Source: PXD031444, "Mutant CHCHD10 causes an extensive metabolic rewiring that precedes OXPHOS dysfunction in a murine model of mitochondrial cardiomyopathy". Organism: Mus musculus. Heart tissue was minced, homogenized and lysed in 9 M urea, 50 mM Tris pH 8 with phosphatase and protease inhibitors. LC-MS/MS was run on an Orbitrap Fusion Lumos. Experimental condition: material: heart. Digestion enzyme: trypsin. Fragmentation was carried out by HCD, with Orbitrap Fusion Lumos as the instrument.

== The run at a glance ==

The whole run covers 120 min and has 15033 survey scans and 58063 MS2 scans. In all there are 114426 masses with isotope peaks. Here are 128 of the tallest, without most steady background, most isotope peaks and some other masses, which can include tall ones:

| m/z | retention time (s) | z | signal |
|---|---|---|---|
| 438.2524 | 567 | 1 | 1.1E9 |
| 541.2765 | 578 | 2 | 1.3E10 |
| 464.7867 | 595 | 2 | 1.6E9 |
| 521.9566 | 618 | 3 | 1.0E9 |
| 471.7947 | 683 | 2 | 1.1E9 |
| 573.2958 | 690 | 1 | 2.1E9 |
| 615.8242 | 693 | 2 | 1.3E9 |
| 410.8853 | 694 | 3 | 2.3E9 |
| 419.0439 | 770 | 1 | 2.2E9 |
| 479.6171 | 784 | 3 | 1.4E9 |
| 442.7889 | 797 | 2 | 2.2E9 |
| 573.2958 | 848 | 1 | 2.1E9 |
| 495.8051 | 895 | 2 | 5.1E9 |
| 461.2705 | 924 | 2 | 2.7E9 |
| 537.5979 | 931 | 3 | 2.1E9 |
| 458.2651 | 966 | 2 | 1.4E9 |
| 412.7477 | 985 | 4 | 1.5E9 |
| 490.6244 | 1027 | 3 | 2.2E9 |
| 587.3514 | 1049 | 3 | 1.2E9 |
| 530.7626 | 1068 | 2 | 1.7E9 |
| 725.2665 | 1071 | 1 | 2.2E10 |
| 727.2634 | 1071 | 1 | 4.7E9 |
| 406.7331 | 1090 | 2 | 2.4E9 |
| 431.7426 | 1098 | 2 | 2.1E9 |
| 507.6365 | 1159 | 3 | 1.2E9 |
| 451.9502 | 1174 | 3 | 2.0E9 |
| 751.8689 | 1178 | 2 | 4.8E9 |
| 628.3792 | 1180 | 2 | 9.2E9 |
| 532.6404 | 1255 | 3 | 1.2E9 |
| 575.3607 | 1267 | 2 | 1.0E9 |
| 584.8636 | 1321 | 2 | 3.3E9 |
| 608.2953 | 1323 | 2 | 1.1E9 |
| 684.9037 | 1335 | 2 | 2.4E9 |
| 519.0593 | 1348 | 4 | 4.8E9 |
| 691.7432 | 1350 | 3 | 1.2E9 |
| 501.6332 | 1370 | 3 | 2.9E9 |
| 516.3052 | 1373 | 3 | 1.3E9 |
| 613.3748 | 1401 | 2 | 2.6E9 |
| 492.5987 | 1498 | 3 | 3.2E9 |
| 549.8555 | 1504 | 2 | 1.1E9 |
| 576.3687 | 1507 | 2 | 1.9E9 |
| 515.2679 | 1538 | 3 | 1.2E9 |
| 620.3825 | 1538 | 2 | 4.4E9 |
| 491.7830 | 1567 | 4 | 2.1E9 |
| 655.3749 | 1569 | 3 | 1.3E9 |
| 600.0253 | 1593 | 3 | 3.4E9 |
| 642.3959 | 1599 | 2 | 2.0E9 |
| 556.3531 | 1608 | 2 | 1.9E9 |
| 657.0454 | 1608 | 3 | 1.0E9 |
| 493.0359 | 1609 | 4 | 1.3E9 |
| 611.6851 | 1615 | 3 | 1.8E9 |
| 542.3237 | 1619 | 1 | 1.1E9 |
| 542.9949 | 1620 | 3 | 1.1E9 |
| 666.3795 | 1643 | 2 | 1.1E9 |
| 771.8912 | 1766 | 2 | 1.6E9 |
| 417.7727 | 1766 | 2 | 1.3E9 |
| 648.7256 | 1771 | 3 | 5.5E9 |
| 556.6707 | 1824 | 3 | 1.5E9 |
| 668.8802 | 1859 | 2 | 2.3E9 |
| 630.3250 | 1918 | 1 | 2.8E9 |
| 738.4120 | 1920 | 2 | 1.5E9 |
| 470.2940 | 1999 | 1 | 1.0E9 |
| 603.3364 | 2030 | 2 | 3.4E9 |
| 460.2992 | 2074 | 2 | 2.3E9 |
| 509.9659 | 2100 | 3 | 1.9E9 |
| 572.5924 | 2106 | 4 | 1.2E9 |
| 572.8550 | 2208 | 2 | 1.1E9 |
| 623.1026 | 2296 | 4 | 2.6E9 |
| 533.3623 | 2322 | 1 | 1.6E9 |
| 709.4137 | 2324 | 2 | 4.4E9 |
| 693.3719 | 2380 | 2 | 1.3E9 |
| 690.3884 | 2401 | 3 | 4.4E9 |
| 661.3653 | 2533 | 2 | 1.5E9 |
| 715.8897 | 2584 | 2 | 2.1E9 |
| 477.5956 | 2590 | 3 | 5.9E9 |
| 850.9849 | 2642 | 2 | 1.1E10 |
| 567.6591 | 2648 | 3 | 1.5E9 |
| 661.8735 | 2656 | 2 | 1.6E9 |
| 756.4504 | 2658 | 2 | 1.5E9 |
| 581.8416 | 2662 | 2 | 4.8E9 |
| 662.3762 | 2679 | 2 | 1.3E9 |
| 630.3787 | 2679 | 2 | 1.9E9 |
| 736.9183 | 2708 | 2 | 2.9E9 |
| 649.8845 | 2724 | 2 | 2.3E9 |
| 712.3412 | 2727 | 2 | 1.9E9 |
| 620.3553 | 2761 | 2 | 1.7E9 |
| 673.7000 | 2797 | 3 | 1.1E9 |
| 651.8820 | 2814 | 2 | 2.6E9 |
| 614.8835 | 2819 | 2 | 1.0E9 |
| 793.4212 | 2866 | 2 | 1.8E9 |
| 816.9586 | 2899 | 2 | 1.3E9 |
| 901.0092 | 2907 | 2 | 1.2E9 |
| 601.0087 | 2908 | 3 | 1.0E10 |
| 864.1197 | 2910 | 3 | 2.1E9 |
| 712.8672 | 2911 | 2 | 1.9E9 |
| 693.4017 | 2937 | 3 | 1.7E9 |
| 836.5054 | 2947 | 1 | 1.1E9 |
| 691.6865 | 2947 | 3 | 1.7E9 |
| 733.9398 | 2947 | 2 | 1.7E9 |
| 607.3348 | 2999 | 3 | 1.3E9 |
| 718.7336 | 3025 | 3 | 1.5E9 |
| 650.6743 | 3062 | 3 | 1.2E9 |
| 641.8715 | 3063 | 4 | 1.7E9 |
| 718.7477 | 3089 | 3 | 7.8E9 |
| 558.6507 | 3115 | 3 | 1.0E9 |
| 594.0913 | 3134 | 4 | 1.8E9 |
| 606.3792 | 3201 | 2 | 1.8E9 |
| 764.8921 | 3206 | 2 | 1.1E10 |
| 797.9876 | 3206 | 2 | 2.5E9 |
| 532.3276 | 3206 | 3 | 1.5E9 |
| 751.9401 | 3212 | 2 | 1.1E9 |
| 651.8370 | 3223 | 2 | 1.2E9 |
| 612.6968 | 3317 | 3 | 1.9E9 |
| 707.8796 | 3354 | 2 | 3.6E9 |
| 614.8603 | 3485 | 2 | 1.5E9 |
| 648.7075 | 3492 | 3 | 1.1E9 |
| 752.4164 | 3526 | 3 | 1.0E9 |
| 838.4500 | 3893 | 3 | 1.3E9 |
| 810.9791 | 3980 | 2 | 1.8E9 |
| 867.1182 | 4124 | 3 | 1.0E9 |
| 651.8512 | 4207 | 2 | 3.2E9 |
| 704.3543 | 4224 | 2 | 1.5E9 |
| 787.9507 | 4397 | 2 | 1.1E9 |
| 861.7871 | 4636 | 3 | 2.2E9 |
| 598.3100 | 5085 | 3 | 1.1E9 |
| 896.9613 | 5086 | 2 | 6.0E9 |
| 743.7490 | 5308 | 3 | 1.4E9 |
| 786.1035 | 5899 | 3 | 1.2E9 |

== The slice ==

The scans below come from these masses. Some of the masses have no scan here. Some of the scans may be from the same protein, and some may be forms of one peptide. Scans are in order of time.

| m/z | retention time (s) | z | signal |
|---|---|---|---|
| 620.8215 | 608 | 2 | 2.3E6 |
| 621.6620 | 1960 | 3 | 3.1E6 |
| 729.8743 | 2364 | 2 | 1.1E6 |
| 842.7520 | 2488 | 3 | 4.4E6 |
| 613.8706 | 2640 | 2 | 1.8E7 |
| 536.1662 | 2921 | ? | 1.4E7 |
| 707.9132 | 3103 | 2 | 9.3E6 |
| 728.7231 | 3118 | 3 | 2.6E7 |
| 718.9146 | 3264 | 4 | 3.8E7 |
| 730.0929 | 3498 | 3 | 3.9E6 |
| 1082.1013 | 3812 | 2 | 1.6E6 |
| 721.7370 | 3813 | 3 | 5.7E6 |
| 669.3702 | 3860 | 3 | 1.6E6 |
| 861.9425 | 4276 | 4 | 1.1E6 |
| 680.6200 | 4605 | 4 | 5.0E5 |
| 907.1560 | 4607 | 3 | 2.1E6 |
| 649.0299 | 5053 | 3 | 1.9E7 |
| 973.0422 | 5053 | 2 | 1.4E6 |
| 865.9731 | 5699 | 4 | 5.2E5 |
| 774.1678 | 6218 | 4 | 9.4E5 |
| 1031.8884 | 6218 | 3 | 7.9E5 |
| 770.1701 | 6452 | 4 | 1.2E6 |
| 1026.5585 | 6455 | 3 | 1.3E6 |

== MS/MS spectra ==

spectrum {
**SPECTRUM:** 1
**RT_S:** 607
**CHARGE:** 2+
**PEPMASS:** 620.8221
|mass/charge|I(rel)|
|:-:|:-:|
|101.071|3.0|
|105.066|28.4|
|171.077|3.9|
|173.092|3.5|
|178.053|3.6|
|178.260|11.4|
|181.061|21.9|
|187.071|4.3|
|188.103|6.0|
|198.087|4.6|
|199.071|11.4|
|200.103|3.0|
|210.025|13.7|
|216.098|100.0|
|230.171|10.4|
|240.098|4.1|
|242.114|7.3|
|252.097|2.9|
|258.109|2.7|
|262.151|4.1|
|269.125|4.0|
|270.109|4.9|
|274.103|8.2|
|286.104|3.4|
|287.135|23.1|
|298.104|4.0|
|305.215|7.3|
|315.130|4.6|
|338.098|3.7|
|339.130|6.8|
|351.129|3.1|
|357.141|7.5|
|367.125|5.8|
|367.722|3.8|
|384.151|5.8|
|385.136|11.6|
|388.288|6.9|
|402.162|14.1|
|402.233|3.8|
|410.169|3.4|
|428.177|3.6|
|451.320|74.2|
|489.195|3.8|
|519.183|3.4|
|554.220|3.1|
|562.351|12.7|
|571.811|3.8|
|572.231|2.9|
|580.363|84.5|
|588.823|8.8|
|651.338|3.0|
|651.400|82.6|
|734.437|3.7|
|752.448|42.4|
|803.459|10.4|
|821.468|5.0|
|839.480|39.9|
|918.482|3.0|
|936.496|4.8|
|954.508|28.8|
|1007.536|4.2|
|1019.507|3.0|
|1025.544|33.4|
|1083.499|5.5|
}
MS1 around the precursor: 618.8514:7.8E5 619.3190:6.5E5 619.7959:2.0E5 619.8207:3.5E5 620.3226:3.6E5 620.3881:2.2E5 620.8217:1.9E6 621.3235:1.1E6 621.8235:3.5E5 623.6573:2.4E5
Possible identities:
* SQADSTAEK(+304.21) (confidence 99%)
Protein: Protein phosphatase 1 regulatory subunit 12B (Ppp1r12b, Q8BG95)
What each peak is:
451.320 → y1+
580.363 → y2+
651.400 → y3+
752.448 → y4+
839.480 → y5+
954.508 → y6+
1025.544 → y7+
216.098 → b2+
287.135 → b3+
402.162 → b4+
489.195 → b5+
562.351 → y2-H2O+
734.437 → y4-H2O+
367.722 → y4-H2O++
821.468 → y5-H2O+
936.496 → y6-H2O+
1007.536 → y7-H2O+
198.087 → b2-H2O+
199.071 → b2-NH3+
269.125 → b3-H2O+
270.109 → b3-NH3+
384.151 → b4-H2O+
385.136 → b4-NH3+
572.231 → b6-H2O+
188.103 → a2+
173.092 → int(TA)
187.071 → int(AD)
200.103 → int(QA)
274.103 → int(ADS)
315.130 → int(QAD)
101.071 → immonium Q
305.215 → tag ion

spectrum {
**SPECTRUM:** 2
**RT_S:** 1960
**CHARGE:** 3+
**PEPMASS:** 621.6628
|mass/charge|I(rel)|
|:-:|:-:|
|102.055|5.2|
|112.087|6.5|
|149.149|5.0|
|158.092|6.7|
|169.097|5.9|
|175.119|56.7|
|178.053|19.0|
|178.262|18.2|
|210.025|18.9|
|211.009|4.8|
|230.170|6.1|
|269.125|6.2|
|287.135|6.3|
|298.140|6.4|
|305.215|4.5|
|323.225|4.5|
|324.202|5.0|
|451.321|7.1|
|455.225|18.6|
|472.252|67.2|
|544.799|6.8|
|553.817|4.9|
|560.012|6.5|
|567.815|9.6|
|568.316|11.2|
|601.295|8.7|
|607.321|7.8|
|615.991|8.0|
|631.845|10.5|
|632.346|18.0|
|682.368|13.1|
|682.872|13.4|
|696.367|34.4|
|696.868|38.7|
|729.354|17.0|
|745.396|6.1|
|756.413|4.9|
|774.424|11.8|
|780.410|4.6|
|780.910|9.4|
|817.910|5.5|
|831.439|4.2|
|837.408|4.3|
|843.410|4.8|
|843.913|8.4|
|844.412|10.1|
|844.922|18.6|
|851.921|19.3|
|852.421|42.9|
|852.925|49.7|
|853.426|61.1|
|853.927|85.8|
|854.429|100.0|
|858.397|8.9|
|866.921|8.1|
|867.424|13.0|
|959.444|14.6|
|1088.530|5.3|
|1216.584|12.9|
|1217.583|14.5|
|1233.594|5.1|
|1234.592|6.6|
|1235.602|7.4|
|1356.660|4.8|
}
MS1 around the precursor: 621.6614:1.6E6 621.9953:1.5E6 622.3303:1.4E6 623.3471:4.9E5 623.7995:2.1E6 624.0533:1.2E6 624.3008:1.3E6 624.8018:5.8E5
Possible identities:
* (+304.21)-WRGSLTEQEPAER (confidence 99%)
Protein: Protein phosphatase 1 regulatory subunit 12B (Ppp1r12b, Q8BG95)
What each peak is:
175.119 → y1+
472.252 → y4+
601.295 → y5+
729.354 → y6+
858.397 → y7+
959.444 → y8+
1216.584 → y11+
324.202 → b2++
567.815 → b7++
631.845 → b8++
696.367 → b9++
780.410 → b11++
158.092 → y1-NH3+
287.135 → y2-NH3+
455.225 → y4-NH3+
774.424 → b4-NH3+
615.991 → precursor-NH3+++
298.140 → int(EPA)
102.055 → immonium E
112.087 → immonium R-NH3
305.215 → tag ion
568.316 → b7++ isotope
696.868 → b9++ isotope
1217.583 → y11+ isotope

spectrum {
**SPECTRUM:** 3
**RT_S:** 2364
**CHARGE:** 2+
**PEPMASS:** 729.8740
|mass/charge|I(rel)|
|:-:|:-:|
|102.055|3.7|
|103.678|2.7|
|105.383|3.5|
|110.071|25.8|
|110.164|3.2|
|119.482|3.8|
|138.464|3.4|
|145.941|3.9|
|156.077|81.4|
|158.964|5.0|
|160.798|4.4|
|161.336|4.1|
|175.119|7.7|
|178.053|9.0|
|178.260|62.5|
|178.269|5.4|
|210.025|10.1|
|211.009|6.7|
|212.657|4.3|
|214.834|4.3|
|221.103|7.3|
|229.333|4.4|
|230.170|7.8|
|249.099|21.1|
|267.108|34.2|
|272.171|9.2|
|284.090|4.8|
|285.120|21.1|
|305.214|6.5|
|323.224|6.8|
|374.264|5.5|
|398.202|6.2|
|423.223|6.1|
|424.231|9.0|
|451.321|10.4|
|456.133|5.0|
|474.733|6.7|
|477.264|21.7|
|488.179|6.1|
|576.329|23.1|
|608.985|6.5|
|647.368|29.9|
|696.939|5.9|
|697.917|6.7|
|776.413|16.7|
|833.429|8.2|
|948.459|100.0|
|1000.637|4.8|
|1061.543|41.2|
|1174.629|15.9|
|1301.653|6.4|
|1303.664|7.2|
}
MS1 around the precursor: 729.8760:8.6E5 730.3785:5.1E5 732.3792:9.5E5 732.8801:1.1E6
Possible identities:
* (+304.21)-GDVAEGDLIEH (confidence 99%)
Protein: Heterogeneous nuclear ribonucleoprotein A0 (Hnrnpa0, Q9CX86)
What each peak is:
156.077 → y1+
285.120 → y2+
398.202 → y3+
477.264 → b2+
576.329 → b3+
647.368 → b4+
776.413 → b5+
833.429 → b6+
948.459 → b7+
1061.543 → b8+
1174.629 → b9+
1303.664 → b10+
267.108 → y2-H2O+
102.055 → immonium E
110.071 → immonium H
305.214 → tag ion

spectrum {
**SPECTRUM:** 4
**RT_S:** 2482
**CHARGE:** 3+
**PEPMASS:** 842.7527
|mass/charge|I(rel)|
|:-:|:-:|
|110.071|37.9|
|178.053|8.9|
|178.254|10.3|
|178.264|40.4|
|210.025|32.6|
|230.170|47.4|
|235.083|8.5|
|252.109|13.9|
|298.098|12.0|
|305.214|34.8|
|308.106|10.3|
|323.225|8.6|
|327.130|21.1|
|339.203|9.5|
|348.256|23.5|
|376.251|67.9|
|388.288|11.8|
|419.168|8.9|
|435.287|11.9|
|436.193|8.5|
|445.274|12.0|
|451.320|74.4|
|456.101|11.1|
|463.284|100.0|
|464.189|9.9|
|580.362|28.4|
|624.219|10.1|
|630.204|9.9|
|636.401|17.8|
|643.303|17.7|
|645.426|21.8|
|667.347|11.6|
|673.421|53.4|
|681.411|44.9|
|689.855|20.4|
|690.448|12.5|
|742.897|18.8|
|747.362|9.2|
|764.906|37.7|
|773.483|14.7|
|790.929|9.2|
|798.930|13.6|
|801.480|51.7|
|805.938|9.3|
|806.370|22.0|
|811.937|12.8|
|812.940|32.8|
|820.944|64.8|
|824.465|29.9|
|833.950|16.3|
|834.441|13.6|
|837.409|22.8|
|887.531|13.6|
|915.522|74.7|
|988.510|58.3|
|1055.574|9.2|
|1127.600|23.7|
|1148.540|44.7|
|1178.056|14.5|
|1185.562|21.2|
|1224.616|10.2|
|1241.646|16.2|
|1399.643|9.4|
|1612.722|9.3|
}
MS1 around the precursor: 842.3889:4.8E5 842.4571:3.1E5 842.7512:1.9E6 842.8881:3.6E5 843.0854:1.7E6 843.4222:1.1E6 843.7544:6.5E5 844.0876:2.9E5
Possible identities:
* (+304.21)-ASPLQNPDNHC(+57.02)FC(+57.02)TEK(+304.21) (confidence 99%)
Protein: Platelet glycoprotein 4 (Cd36, Q08857)
What each peak is:
451.320 → y1+
580.362 → y2+
681.411 → y3+
988.510 → y5+
1148.540 → y6+
643.303 → y7++
1399.643 → y8+
806.370 → y10++
376.251 → b1+
463.284 → b2+
673.421 → b4+
801.480 → b5+
915.522 → b6+
1127.600 → b8+
1241.646 → b9+
689.855 → b10++
445.274 → b2-H2O+
1224.616 → b9-NH3+
348.256 → a1+
435.287 → a2+
645.426 → a4+
773.483 → a5+
887.531 → a6+
252.109 → int(NH)
298.098 → int(HC(+57.02))
308.106 → int(C(+57.02)F)
327.130 → int(NPD)
339.203 → int(PLQ)
464.189 → int(PDNH)
624.219 → int(PDNHC(+57.02))
110.071 → immonium H
305.214 → tag ion

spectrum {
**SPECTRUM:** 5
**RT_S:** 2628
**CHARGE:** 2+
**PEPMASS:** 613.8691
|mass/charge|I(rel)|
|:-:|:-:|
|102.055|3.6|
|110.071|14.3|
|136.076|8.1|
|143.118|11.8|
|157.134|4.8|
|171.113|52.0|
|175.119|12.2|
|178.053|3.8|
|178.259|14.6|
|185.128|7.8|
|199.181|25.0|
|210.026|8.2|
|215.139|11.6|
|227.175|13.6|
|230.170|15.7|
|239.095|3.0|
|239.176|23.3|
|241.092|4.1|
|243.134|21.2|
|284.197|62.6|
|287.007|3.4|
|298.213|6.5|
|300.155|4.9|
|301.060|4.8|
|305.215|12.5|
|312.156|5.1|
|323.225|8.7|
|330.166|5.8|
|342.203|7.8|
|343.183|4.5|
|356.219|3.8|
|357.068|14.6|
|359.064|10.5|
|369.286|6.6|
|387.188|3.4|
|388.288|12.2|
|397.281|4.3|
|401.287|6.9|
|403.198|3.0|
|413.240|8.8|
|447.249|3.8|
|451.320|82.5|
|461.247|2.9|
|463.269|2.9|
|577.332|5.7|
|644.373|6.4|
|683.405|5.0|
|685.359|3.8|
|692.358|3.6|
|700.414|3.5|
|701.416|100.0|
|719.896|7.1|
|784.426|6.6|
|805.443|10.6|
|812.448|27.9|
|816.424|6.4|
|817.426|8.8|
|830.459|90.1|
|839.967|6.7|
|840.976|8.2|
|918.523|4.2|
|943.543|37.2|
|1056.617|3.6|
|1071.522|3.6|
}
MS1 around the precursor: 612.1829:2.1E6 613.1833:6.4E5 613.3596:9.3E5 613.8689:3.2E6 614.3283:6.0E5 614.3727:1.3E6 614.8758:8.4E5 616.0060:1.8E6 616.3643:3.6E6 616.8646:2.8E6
Possible identities:
* VAIIESYK(+304.21) (confidence 98%)
Protein: Platelet glycoprotein 4 (Cd36, Q08857)
What each peak is:
451.320 → y1+
701.416 → y3+
830.459 → y4+
943.543 → y5+
1056.617 → y6+
171.113 → b2+
284.197 → b3+
397.281 → b4+
683.405 → y3-H2O+
812.448 → y4-H2O+
463.269 → y5-H2O++
143.118 → a2+
369.286 → a4+
157.134 → int(AI-CO)
185.128 → int(AI)
199.181 → int(II-CO)
215.139 → int(IE-CO)
227.175 → int(II)
243.134 → int(IE)
298.213 → int(AII)
312.156 → int(IES-H2O)
330.166 → int(IES)
356.219 → int(IIE)
102.055 → immonium E
136.076 → immonium Y
305.215 → tag ion

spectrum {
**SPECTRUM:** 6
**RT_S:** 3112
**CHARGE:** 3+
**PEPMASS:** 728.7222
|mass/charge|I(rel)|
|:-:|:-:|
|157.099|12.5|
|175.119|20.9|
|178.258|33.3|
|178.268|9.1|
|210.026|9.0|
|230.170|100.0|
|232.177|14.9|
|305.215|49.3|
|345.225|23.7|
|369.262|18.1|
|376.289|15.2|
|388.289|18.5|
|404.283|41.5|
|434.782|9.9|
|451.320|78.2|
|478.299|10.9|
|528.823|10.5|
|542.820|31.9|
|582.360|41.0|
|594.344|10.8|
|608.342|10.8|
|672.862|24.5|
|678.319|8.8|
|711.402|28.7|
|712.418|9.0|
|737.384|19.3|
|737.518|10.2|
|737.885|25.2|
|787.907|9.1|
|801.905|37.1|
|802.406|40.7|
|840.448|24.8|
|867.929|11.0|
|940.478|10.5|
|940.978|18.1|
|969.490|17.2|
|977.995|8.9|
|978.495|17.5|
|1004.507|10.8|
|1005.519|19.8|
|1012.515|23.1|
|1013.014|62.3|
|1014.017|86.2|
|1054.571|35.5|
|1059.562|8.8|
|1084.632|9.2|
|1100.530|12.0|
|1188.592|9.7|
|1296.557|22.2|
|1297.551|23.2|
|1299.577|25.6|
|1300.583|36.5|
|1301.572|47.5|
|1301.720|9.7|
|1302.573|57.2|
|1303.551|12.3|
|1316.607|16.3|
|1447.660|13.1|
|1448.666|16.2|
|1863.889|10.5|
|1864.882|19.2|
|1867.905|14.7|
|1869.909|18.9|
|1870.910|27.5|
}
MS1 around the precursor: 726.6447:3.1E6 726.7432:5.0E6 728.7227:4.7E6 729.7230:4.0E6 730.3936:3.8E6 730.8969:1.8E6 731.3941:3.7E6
Possible identities:
* (+304.21)-K(+304.21)MSEMEEEMK(+304.21) (confidence 99%)
Protein: Protein phosphatase 1 regulatory subunit 12B (Ppp1r12b, Q8BG95)
What each peak is:
451.320 → y1+
582.360 → y2+
711.402 → y3+
840.448 → y4+
969.490 → y5+
1100.530 → y6+
1316.607 → y8+
737.518 → b1+
369.262 → b1++
434.782 → b2++
478.299 → b3++
1084.632 → b4+
542.820 → b4++
608.342 → b5++
672.862 → b6++
737.384 → b7++
801.905 → b8++
1299.577 → y8-NH3+
305.215 → tag ion
737.885 → b7++ isotope
802.406 → b8++ isotope
1300.583 → y8-NH3+ isotope

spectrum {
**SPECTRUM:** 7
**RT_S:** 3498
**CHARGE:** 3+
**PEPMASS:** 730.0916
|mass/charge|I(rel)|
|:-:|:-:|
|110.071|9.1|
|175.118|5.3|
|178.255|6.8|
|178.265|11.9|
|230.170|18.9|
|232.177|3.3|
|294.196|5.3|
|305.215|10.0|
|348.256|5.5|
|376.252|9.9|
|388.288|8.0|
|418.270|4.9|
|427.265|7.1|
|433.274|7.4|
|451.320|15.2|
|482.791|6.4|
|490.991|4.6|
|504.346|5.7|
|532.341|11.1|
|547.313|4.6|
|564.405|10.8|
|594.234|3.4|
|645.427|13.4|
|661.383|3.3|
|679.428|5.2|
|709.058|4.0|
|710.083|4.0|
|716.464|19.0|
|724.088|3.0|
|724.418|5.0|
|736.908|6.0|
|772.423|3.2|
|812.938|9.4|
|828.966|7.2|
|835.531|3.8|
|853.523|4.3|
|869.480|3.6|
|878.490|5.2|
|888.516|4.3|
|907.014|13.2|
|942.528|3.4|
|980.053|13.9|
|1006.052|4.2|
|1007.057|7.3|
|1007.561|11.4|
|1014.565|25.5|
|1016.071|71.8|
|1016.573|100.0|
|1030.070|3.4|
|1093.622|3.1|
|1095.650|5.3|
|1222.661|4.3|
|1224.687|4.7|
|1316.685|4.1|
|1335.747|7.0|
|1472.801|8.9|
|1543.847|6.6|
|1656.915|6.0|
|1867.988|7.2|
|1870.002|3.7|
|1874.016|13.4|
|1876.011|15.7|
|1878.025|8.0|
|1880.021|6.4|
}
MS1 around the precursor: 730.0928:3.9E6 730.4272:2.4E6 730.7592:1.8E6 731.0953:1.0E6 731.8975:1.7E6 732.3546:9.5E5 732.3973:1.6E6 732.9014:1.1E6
Possible identities:
* (+304.21)-AGVLAHLEEERDLK(+304.21) (confidence 99%)
Protein: Myosin-9 (Myh9, Q8VDD5) (or a close relative)
What each peak is:
451.320 → y1+
564.405 → y2+
679.428 → y3+
835.531 → y4+
418.270 → y4++
482.791 → y5++
1093.622 → y6+
547.313 → y6++
1222.661 → y7+
1335.747 → y8+
1472.801 → y9+
736.908 → y9++
1543.847 → y10+
772.423 → y10++
1656.915 → y11+
828.966 → y11++
907.014 → y13++
376.252 → b1+
433.274 → b2+
532.341 → b3+
645.427 → b4+
716.464 → b5+
853.523 → b6+
427.265 → b6++
1095.650 → b8+
1224.687 → b9+
812.938 → b12++
869.480 → b13++
348.256 → a1+
504.346 → a3+
724.088 → precursor-H2O+++
724.418 → precursor-NH3+++
110.071 → immonium H
305.215 → tag ion

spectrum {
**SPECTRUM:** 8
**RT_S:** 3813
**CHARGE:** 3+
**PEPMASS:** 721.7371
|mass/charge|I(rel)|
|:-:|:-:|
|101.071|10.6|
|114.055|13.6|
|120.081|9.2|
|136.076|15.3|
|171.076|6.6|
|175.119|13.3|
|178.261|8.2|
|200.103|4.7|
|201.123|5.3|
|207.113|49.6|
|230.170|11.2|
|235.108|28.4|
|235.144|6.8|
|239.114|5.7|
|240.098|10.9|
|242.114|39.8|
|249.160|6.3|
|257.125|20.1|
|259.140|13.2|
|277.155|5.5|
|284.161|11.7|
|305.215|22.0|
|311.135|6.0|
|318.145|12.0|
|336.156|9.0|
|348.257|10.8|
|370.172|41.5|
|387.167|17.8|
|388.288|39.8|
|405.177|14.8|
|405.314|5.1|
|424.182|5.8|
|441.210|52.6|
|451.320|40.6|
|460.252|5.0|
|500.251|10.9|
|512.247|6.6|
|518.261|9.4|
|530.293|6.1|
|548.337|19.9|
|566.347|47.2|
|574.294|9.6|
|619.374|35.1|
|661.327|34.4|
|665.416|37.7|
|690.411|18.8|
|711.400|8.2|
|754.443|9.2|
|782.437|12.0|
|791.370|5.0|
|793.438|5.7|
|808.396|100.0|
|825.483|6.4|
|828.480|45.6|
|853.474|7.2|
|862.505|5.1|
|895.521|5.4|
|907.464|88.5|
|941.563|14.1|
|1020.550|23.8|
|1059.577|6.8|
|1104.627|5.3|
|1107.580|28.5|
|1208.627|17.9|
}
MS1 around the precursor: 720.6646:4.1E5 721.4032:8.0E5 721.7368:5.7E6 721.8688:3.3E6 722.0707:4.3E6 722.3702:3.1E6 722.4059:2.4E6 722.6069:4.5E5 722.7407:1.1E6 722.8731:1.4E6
Possible identities:
* (+42.01)-AQQAADK(+304.21)YLYVDK(+304.21) (confidence 99%)
Protein: Myosin-9 (Myh9, Q8VDD5)
What each peak is:
451.320 → y1+
566.347 → y2+
665.416 → y3+
828.480 → y4+
941.563 → y5+
1104.627 → y6+
114.055 → b1+
242.114 → b2+
370.172 → b3+
441.210 → b4+
512.247 → b5+
1059.577 → b7+
530.293 → b7++
548.337 → y2-H2O+
424.182 → b4-NH3+
619.374 → int(ADK(+304.21))
690.411 → int(AADK(+304.21))
711.400 → int(DK(+304.21)Y)
782.437 → int(ADK(+304.21)Y)
101.071 → immonium Q
136.076 → immonium Y
305.215 → tag ion

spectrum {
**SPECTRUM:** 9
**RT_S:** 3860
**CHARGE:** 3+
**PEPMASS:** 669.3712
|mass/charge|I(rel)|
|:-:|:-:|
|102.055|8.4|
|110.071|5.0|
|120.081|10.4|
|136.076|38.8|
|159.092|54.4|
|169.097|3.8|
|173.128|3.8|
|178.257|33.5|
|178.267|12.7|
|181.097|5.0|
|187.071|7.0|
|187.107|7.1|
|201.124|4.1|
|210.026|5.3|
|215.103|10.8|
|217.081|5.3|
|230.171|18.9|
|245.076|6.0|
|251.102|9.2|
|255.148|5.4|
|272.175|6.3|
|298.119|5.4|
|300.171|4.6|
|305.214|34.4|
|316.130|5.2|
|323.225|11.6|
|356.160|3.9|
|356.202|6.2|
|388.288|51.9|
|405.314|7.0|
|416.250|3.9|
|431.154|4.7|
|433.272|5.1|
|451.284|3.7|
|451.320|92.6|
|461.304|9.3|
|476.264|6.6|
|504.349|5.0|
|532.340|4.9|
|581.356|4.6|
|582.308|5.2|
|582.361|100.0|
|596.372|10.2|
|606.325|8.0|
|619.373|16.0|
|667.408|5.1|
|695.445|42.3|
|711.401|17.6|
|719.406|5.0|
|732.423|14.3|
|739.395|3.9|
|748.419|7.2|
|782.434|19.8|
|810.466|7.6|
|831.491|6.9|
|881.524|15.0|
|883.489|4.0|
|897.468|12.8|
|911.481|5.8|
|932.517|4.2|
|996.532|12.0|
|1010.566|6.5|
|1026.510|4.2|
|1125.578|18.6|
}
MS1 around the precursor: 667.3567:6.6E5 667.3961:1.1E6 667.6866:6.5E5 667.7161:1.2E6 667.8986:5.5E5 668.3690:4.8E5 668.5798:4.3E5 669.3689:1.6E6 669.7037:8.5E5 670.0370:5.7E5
Possible identities:
* VDYK(+304.21)ADEWLMK(+304.21) (confidence 99%)
Protein: Myosin-9 (Myh9, Q8VDD5) (or a close relative)
What each peak is:
451.320 → y1+
582.361 → y2+
695.445 → y3+
881.524 → y4+
1010.566 → y5+
215.103 → b2+
810.466 → b4+
996.532 → b6+
1125.578 → b7+
187.107 → a2+
187.071 → int(AD)
217.081 → int(DE-CO)
245.076 → int(DE)
272.175 → int(WL-CO)
298.119 → int(EW-H2O)
300.171 → int(WL)
316.130 → int(EW)
431.154 → int(DEW)
504.349 → int(K(+304.21)A)
596.372 → int(YK(+304.21))
619.373 → int(K(+304.21)AD)
667.408 → int(YK(+304.21)A)
711.401 → int(DYK(+304.21))
748.419 → int(K(+304.21)ADE)
782.434 → int(DYK(+304.21)A)
102.055 → immonium E
136.076 → immonium Y
159.092 → immonium W
305.214 → tag ion

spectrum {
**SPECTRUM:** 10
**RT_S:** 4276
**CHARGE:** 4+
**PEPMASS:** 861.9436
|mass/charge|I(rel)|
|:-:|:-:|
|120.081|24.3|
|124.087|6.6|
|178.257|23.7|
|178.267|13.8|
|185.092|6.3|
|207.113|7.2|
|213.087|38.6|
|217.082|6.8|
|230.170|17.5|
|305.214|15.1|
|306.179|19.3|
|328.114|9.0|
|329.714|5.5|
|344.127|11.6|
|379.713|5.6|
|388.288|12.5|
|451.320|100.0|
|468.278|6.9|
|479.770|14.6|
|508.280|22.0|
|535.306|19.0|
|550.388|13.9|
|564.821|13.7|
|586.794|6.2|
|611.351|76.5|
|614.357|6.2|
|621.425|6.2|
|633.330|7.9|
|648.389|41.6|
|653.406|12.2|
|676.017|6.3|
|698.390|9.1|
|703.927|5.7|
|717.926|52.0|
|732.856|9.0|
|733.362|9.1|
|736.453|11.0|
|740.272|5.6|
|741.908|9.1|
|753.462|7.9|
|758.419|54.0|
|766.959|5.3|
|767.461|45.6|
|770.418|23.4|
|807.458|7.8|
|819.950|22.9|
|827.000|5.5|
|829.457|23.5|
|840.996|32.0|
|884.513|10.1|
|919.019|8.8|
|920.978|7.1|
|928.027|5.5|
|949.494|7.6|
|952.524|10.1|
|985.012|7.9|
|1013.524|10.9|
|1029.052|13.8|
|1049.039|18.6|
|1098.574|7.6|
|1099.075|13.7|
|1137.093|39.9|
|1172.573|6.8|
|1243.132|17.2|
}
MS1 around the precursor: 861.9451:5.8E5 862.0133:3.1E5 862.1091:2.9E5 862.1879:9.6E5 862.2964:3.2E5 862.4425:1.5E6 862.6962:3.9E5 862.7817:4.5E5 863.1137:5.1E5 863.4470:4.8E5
Possible identities:
* (+304.21)-TELPQK(+304.21)EVFSSSDTDPDMAFC(+57.02)K(+304.21) (confidence 99%)
Protein: Multifunctional procollagen lysine hydroxylase and glycosyltransferase LH3 (Plod3, Q9R0E1)
What each peak is:
451.320 → y1+
611.351 → y2+
306.179 → y2++
758.419 → y3+
379.713 → y3++
829.457 → y4+
1172.573 → y7+
586.794 → y7++
535.306 → b2+
648.389 → b3+
653.406 → b6++
717.926 → b7++
767.461 → b8++
840.996 → b9++
884.513 → b10++
928.027 → b11++
1029.052 → b13++
1137.093 → b15++
1243.132 → b17++
919.019 → b11-H2O++
185.092 → int(DP-CO)
213.087 → int(DP)
217.082 → int(DT)
328.114 → int(DPD)
344.127 → int(PDM)
120.081 → immonium F
305.214 → tag ion

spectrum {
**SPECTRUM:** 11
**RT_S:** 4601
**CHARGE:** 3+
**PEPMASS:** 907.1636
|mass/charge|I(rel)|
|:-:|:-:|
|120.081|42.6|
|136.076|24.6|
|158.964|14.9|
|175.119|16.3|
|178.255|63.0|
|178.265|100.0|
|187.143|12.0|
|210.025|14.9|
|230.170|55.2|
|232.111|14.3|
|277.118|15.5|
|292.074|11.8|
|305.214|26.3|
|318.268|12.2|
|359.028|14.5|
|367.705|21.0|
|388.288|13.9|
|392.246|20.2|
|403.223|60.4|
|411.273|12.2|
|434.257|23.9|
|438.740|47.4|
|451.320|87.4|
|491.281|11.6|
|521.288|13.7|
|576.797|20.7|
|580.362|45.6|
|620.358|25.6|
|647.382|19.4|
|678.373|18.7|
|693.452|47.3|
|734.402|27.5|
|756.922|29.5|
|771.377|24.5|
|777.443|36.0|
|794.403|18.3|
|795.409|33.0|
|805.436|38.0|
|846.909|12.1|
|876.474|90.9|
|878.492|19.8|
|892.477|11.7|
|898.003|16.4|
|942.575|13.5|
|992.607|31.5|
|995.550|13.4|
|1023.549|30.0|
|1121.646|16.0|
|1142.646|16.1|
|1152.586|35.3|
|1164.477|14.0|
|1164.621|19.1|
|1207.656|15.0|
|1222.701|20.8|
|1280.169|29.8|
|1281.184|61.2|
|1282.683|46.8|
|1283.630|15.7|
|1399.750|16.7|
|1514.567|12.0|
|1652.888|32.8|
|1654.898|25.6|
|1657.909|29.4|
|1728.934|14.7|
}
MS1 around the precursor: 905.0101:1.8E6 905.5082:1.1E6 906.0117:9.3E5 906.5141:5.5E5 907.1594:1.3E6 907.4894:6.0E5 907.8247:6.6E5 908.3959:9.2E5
Possible identities:
* (+304.21)-STQGVTLTDLQEAEK(+304.21)TFSR (confidence 99%)
Protein: Protein phosphatase 1 regulatory subunit 12B (Ppp1r12b, Q8BG95)
What each peak is:
175.119 → y1+
942.575 → y5+
1142.646 → y7+
1399.750 → y9+
756.922 → y10++
1164.621 → y18++
392.246 → b1+
678.373 → b4+
777.443 → b5+
878.492 → b6+
1207.656 → b9+
805.436 → y11-H2O++
120.081 → immonium F
305.214 → tag ion

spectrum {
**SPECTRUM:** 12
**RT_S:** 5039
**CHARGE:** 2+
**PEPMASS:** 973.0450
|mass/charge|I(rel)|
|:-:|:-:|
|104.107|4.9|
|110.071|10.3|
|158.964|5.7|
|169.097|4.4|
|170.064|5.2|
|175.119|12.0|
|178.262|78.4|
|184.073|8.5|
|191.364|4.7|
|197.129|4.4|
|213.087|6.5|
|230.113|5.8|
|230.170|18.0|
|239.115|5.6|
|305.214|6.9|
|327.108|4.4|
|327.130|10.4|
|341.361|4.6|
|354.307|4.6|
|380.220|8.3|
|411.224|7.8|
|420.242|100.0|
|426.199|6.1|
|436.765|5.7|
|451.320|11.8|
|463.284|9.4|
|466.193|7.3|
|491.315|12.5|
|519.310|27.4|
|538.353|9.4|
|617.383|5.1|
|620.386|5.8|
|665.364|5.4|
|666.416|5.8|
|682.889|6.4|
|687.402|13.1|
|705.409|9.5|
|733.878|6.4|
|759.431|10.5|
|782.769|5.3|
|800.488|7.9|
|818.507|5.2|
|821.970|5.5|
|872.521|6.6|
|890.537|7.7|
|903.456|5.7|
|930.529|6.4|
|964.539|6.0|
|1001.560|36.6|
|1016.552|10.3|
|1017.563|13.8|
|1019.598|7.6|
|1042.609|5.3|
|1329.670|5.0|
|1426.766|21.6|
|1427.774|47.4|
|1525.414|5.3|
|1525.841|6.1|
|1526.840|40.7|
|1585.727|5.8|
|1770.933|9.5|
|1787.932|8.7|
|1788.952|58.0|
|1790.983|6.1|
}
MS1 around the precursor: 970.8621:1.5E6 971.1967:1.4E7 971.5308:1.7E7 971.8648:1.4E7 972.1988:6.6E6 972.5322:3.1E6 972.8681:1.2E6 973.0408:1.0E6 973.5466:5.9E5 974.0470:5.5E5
Possible identities:
* (+304.21)-DVPALEITHTFLER (confidence 99%)
Protein: Amine oxidase [flavin-containing] A (Maoa, Q64133)
What each peak is:
175.119 → y1+
665.364 → y5+
903.456 → y7+
1016.552 → y8+
1426.766 → y12+
1525.841 → y13+
420.242 → b1+
519.310 → b2+
687.402 → b4+
800.488 → b5+
1042.609 → b7+
491.315 → a2+
964.539 → precursor-NH3++
411.224 → int(PALE)
110.071 → immonium H
305.214 → tag ion

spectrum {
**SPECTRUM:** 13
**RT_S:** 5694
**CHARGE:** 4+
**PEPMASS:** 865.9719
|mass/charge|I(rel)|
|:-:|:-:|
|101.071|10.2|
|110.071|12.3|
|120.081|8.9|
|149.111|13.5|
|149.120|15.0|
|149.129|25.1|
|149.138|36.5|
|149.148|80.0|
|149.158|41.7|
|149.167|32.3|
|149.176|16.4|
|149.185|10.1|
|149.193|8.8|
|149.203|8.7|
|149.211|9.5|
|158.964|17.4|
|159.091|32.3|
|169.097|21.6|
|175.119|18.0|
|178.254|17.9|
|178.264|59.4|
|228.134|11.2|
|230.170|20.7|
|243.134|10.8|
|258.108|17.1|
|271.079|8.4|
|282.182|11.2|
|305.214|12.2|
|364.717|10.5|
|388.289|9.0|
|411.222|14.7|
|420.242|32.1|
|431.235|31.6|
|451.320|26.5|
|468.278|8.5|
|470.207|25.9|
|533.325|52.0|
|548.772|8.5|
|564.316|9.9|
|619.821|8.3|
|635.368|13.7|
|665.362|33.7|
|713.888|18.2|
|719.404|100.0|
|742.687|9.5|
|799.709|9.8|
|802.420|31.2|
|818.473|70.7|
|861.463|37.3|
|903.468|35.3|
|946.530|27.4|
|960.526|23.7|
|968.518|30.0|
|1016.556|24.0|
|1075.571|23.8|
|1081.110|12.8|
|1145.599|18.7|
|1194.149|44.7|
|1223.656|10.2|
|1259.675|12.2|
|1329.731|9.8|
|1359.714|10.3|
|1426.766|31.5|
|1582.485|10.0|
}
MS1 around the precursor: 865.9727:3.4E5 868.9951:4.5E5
Relative to scan 12, the neutral mass is about 1515.78 Da heavier. The peaks in common include scan 12's b1+, y1+, y5+, y7+, y8+ and y12+.
Possible identities:
* (+304.21)-DIWVQEPESK(+304.21)DVPALEITHTFLER (confidence 99%)
Protein: Amine oxidase [flavin-containing] A (Maoa, Q64133)
What each peak is:
175.119 → y1+
564.316 → y4+
665.362 → y5+
802.420 → y6+
903.468 → y7+
1016.556 → y8+
1145.599 → y9+
1426.766 → y12+
713.888 → y12++
420.242 → b1+
533.325 → b2+
719.404 → b3+
818.473 → b4+
946.530 → b5+
1075.571 → b6+
968.518 → b11++
861.463 → precursor-H2O++++
169.097 → int(PA)
228.134 → int(VQ)
243.134 → int(LE)
258.108 → int(QE)
282.182 → int(PAL)
411.222 → int(PALE)
635.368 → int(SK(+304.21)D)
960.526 → int(PESK(+304.21)DV)
101.071 → immonium Q
110.071 → immonium H
120.081 → immonium F
159.091 → immonium W
305.214 → tag ion

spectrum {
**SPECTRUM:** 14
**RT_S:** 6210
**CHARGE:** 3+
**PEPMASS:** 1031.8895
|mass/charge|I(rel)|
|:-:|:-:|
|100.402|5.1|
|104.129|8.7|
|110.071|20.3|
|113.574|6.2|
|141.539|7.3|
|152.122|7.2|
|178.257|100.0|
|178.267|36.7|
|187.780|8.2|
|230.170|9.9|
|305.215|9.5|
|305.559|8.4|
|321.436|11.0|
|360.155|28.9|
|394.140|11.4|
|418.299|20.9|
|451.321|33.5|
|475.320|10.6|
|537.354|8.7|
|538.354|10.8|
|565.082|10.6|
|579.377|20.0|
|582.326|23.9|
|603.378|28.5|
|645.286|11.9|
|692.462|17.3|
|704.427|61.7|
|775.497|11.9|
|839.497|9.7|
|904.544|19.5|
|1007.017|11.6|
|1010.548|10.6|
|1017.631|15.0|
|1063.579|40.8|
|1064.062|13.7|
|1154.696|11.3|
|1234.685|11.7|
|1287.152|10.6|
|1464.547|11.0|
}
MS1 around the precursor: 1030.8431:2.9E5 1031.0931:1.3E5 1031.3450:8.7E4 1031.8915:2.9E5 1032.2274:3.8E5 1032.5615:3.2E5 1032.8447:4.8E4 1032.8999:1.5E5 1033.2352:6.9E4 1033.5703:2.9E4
Possible identities:
* (+304.21)-LGQTPFDVADEGLVEHLEM(+15.99)LQK(+304.21) (confidence 90%)
Protein: Protein phosphatase 1 regulatory subunit 12B (Ppp1r12b, Q8BG95)
What each peak is:
451.321 → y1+
579.377 → y2+
692.462 → y3+
839.497 → y4+
418.299 → b1+
475.320 → b2+
603.378 → b3+
704.427 → b4+
1063.579 → b7+
1007.017 → b16++
775.497 → y4-CH4SO+
904.544 → y5-CH4SO+
1017.631 → y6-CH4SO+
1010.548 → precursor-CH4SO+++
360.155 → int(PFD)
645.286 → int(PFDVAD)
110.071 → immonium H
305.215 → tag ion

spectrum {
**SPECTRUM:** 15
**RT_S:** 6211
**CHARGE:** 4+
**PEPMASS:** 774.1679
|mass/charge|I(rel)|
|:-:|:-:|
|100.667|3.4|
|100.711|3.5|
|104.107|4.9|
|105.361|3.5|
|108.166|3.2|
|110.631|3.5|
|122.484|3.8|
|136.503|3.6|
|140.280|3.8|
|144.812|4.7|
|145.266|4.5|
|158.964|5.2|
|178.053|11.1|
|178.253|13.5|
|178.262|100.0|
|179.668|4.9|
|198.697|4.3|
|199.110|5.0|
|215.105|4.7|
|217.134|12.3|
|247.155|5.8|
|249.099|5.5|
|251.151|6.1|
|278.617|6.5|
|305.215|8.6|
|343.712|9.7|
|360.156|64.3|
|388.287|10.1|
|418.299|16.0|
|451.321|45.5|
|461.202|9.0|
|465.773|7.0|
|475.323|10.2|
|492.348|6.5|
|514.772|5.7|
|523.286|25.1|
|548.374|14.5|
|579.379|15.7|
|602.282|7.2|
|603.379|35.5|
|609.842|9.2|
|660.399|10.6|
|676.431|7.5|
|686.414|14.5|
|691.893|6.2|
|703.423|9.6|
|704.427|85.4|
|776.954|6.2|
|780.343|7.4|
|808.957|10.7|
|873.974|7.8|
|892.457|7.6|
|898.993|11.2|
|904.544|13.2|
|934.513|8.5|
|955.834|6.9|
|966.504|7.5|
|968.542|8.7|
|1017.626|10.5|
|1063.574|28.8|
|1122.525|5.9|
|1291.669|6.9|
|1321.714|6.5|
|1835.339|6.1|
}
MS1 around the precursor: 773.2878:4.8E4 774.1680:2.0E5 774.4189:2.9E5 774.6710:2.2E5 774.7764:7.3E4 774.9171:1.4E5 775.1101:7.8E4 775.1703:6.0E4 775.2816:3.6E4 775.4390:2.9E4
Same neutral mass as scan 14, at another charge and at about the same time. The peaks in common include that scan's b1+, b2+, b3+, b4+, b7+, y1+ and y2+.
Possible identities:
* (+304.21)-LGQTPFDVADEGLVEHLEM(+15.99)LQK(+304.21) (confidence 99%)
Protein: Protein phosphatase 1 regulatory subunit 12B (Ppp1r12b, Q8BG95)
What each peak is:
451.321 → y1+
579.379 → y2+
968.542 → y5+
609.842 → y7++
808.957 → y11++
966.504 → y14++
418.299 → b1+
475.323 → b2+
603.379 → b3+
704.427 → b4+
1063.574 → b7+
904.544 → y5-CH4SO+
1017.626 → y6-CH4SO+
776.954 → y11-CH4SO++
934.513 → y14-CH4SO++
686.414 → b4-H2O+
676.431 → a4+
360.156 → int(PFD)
461.202 → int(TPFD)
305.215 → tag ion

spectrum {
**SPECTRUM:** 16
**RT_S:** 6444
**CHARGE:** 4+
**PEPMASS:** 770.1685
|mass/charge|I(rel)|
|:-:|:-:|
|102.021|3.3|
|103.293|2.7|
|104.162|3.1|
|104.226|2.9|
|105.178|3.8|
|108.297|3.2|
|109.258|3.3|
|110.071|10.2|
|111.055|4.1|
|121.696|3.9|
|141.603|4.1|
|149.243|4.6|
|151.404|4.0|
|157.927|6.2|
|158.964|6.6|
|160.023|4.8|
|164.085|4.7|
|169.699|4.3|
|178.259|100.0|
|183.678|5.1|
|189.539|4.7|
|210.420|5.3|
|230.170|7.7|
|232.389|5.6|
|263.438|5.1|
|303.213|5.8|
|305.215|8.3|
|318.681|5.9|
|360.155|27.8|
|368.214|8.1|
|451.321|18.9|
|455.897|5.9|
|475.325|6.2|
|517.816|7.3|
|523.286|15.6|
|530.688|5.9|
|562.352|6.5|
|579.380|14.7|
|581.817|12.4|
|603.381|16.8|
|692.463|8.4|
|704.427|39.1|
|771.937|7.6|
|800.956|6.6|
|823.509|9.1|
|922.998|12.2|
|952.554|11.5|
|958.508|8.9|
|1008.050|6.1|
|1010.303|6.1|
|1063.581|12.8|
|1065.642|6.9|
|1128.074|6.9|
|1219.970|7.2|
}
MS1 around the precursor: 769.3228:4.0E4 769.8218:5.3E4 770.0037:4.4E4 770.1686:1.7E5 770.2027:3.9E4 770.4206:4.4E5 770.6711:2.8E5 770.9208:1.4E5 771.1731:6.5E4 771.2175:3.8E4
Relative to scan 15, the neutral mass is about 16.00 Da lighter. Recurring here: that scan's b2+, b3+, b4+, b7+, y1+ and y2+. Moved by the same mass, divided by the ion's charge: scan 15's y5+ to 952.554, y11++ to 800.956, y14++ to 958.508.
Possible identities:
* (+304.21)-LGQTPFDVADEGLVEHLEMLQK(+304.21) (confidence 99%)
Protein: Protein phosphatase 1 regulatory subunit 12B (Ppp1r12b, Q8BG95)
What each peak is:
451.321 → y1+
579.380 → y2+
692.463 → y3+
823.509 → y4+
952.554 → y5+
1065.642 → y6+
800.956 → y11++
922.998 → y13++
958.508 → y14++
1008.050 → y15++
475.325 → b2+
603.381 → b3+
704.427 → b4+
1063.581 → b7+
1128.074 → b18++
562.352 → y2-NH3+
360.155 → int(PFD)
110.071 → immonium H
305.215 → tag ion

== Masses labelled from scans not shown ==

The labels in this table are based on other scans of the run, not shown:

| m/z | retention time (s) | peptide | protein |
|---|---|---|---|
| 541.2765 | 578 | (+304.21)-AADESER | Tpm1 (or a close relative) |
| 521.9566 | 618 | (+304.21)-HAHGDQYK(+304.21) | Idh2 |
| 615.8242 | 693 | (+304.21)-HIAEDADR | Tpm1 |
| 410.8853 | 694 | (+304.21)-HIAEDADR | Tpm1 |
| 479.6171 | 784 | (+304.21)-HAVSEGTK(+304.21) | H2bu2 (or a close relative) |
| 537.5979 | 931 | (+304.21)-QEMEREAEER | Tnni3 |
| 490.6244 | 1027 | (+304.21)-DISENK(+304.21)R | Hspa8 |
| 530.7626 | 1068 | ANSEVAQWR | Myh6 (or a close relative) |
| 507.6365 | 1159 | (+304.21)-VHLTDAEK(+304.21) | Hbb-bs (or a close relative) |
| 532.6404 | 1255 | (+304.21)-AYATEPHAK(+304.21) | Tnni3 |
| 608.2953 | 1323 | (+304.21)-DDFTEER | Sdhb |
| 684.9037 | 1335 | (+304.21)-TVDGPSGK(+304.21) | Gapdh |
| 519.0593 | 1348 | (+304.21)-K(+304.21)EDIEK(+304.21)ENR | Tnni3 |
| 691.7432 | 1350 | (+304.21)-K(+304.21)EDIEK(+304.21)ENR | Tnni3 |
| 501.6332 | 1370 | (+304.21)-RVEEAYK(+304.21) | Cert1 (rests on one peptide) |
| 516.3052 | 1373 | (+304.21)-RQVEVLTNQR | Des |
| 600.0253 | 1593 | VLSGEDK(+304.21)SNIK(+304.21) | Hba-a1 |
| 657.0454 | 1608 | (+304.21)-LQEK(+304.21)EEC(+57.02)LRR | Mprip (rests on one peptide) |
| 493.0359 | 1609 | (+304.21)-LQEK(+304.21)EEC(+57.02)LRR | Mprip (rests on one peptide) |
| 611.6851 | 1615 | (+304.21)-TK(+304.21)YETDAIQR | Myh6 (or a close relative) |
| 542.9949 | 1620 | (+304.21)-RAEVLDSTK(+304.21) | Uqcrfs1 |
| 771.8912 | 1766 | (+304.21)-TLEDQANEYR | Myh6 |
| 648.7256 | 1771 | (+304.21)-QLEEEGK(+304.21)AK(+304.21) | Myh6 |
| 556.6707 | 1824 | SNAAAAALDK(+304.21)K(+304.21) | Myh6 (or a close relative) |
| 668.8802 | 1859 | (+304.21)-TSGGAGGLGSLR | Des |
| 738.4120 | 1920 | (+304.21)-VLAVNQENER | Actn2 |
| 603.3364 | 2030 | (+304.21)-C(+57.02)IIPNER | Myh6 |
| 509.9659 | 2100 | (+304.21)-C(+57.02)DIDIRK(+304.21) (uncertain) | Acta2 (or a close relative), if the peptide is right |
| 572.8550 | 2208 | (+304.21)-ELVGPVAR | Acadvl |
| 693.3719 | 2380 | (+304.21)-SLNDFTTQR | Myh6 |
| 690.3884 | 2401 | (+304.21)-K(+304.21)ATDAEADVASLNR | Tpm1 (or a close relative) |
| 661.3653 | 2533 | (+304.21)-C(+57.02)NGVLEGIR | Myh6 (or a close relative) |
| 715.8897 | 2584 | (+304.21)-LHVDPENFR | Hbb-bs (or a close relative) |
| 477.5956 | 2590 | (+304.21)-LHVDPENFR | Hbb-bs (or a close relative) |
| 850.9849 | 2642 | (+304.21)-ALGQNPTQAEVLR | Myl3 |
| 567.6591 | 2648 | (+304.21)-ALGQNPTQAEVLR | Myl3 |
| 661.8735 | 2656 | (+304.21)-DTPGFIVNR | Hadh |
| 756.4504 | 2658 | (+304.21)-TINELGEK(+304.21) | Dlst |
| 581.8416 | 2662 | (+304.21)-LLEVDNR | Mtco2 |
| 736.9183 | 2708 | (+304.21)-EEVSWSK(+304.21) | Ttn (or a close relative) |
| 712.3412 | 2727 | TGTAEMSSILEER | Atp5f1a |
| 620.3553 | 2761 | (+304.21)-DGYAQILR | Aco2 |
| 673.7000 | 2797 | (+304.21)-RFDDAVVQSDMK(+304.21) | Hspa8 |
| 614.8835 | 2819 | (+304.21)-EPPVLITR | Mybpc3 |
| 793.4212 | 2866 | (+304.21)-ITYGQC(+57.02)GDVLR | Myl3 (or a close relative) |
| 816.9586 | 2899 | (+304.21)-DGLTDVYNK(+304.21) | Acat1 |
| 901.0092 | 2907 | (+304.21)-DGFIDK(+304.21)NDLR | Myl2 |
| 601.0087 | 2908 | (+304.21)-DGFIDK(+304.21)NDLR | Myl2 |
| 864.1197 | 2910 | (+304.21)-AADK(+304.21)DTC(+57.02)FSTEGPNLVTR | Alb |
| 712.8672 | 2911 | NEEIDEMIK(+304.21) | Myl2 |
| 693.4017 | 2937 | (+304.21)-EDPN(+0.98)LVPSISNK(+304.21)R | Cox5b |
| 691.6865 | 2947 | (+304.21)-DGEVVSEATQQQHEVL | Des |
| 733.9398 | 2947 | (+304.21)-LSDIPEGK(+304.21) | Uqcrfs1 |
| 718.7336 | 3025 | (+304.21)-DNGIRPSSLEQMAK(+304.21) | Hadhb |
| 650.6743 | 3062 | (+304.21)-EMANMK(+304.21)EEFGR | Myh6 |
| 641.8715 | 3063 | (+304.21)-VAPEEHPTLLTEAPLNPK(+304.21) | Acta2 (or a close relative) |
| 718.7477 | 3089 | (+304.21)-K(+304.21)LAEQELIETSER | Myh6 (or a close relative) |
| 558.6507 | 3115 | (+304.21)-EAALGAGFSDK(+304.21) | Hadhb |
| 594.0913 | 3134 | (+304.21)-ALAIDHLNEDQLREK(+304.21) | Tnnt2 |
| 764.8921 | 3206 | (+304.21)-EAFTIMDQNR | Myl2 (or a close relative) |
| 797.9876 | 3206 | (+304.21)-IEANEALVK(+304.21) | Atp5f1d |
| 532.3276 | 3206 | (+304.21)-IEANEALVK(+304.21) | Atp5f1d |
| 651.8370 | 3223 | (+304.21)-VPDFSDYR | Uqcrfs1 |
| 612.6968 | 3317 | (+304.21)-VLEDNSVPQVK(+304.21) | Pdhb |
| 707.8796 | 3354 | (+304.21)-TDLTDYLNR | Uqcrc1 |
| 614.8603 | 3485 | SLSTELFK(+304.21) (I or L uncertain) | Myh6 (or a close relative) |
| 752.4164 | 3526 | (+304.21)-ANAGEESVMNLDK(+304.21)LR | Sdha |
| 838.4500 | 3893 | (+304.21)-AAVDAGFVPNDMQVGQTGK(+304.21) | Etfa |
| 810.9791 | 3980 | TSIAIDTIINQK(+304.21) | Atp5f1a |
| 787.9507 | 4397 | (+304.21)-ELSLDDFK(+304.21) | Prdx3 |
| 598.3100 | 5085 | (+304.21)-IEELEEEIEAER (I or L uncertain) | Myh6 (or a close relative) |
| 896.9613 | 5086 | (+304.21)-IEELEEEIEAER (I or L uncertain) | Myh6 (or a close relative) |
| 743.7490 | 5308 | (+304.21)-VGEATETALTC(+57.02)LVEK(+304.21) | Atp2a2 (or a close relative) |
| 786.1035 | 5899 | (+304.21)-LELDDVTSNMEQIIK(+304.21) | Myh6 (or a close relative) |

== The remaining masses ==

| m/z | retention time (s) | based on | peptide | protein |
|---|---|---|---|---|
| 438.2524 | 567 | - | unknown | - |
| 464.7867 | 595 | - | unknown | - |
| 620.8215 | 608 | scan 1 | SQADSTAEK(+304.21) | Ppp1r12b |
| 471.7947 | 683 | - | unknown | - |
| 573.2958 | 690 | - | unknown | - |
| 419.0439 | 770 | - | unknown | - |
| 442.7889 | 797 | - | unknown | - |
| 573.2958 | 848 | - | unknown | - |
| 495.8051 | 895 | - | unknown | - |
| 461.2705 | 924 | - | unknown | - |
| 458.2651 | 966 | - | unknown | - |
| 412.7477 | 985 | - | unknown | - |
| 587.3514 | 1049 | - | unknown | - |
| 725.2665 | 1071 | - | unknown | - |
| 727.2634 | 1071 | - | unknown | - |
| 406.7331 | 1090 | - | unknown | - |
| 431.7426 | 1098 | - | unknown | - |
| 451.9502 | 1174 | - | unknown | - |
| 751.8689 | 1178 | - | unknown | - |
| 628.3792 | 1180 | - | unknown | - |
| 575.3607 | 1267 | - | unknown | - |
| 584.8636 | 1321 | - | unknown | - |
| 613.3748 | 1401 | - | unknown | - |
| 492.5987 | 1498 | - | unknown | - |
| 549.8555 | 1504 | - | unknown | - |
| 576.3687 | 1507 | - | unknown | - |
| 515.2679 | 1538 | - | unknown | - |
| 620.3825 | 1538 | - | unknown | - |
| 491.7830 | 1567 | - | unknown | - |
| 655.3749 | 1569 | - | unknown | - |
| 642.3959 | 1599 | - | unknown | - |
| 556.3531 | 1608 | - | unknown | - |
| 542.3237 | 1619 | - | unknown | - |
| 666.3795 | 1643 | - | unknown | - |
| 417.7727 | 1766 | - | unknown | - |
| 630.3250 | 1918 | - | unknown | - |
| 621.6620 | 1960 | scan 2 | (+304.21)-WRGSLTEQEPAER | Ppp1r12b |
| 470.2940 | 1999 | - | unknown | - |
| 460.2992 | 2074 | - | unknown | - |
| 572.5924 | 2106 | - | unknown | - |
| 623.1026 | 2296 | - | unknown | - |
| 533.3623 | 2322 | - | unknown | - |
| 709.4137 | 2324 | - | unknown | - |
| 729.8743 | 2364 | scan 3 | (+304.21)-GDVAEGDLIEH | Hnrnpa0 |
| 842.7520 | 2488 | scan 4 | (+304.21)-ASPLQNPDNHC(+57.02)FC(+57.02)TEK(+304.21) | Cd36 |
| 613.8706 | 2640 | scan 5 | VAIIESYK(+304.21) | Cd36 |
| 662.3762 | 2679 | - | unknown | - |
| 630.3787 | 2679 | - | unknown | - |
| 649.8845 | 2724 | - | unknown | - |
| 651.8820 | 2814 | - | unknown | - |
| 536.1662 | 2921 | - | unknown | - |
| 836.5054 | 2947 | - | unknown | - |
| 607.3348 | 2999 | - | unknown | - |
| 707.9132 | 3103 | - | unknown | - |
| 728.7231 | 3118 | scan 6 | (+304.21)-K(+304.21)MSEMEEEMK(+304.21) | Ppp1r12b |
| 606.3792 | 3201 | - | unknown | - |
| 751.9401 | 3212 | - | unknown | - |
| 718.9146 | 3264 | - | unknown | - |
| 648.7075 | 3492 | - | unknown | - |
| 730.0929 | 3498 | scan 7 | (+304.21)-AGVLAHLEEERDLK(+304.21) | Myh9 (or a close relative) |
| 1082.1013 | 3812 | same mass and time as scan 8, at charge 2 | (+42.01)-AQQAADK(+304.21)YLYVDK(+304.21) | Myh9 |
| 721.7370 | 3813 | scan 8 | (+42.01)-AQQAADK(+304.21)YLYVDK(+304.21) | Myh9 |
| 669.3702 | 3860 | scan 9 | VDYK(+304.21)ADEWLMK(+304.21) | Myh9 (or a close relative) |
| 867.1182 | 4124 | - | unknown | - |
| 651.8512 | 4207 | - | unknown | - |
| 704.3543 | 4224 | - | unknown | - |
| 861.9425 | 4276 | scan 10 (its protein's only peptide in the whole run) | (+304.21)-TELPQK(+304.21)EVFSSSDTDPDMAFC(+57.02)K(+304.21) | Plod3 (rests on one peptide) |
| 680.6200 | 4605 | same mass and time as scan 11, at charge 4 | (+304.21)-STQGVTLTDLQEAEK(+304.21)TFSR | Ppp1r12b |
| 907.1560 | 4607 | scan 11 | (+304.21)-STQGVTLTDLQEAEK(+304.21)TFSR | Ppp1r12b |
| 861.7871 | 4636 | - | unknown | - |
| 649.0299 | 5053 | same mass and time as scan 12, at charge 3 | (+304.21)-DVPALEITHTFLER | Maoa |
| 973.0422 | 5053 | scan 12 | (+304.21)-DVPALEITHTFLER | Maoa |
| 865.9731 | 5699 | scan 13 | (+304.21)-DIWVQEPESK(+304.21)DVPALEITHTFLER | Maoa |
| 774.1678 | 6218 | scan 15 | (+304.21)-LGQTPFDVADEGLVEHLEM(+15.99)LQK(+304.21) | Ppp1r12b |
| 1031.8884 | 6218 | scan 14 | (+304.21)-LGQTPFDVADEGLVEHLEM(+15.99)LQK(+304.21) | Ppp1r12b |
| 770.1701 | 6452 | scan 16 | (+304.21)-LGQTPFDVADEGLVEHLEMLQK(+304.21) | Ppp1r12b |
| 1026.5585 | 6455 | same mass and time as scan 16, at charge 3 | (+304.21)-LGQTPFDVADEGLVEHLEMLQK(+304.21) | Ppp1r12b |

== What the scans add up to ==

- Scans 1, 2, 6, 11, 14, 15 and 16: 5 peptides of Protein phosphatase 1 regulatory subunit 12B (Ppp1r12b, Q8BG95). These scans cover residues 26-38, 282-303, 560-568, 644-662 and 939-948 of its 976 residues.
- Scans 4 and 5: 2 peptides of Platelet glycoprotein 4 (Cd36, Q08857). These scans cover residues 224-231 and 301-316 of its 472 residues.
- Scans 7, 8 and 9: 3 peptides of Myosin-9 (Myh9, Q8VDD5). These scans cover residues 2-14, 577-587 and 765-778 of its 1960 residues. 2 of the peptides could also come from a close relative.
- Scans 12 and 13: 2 peptides of Amine oxidase [flavin-containing] A (Maoa, Q64133). These scans cover residues 470-493 of its 526 residues.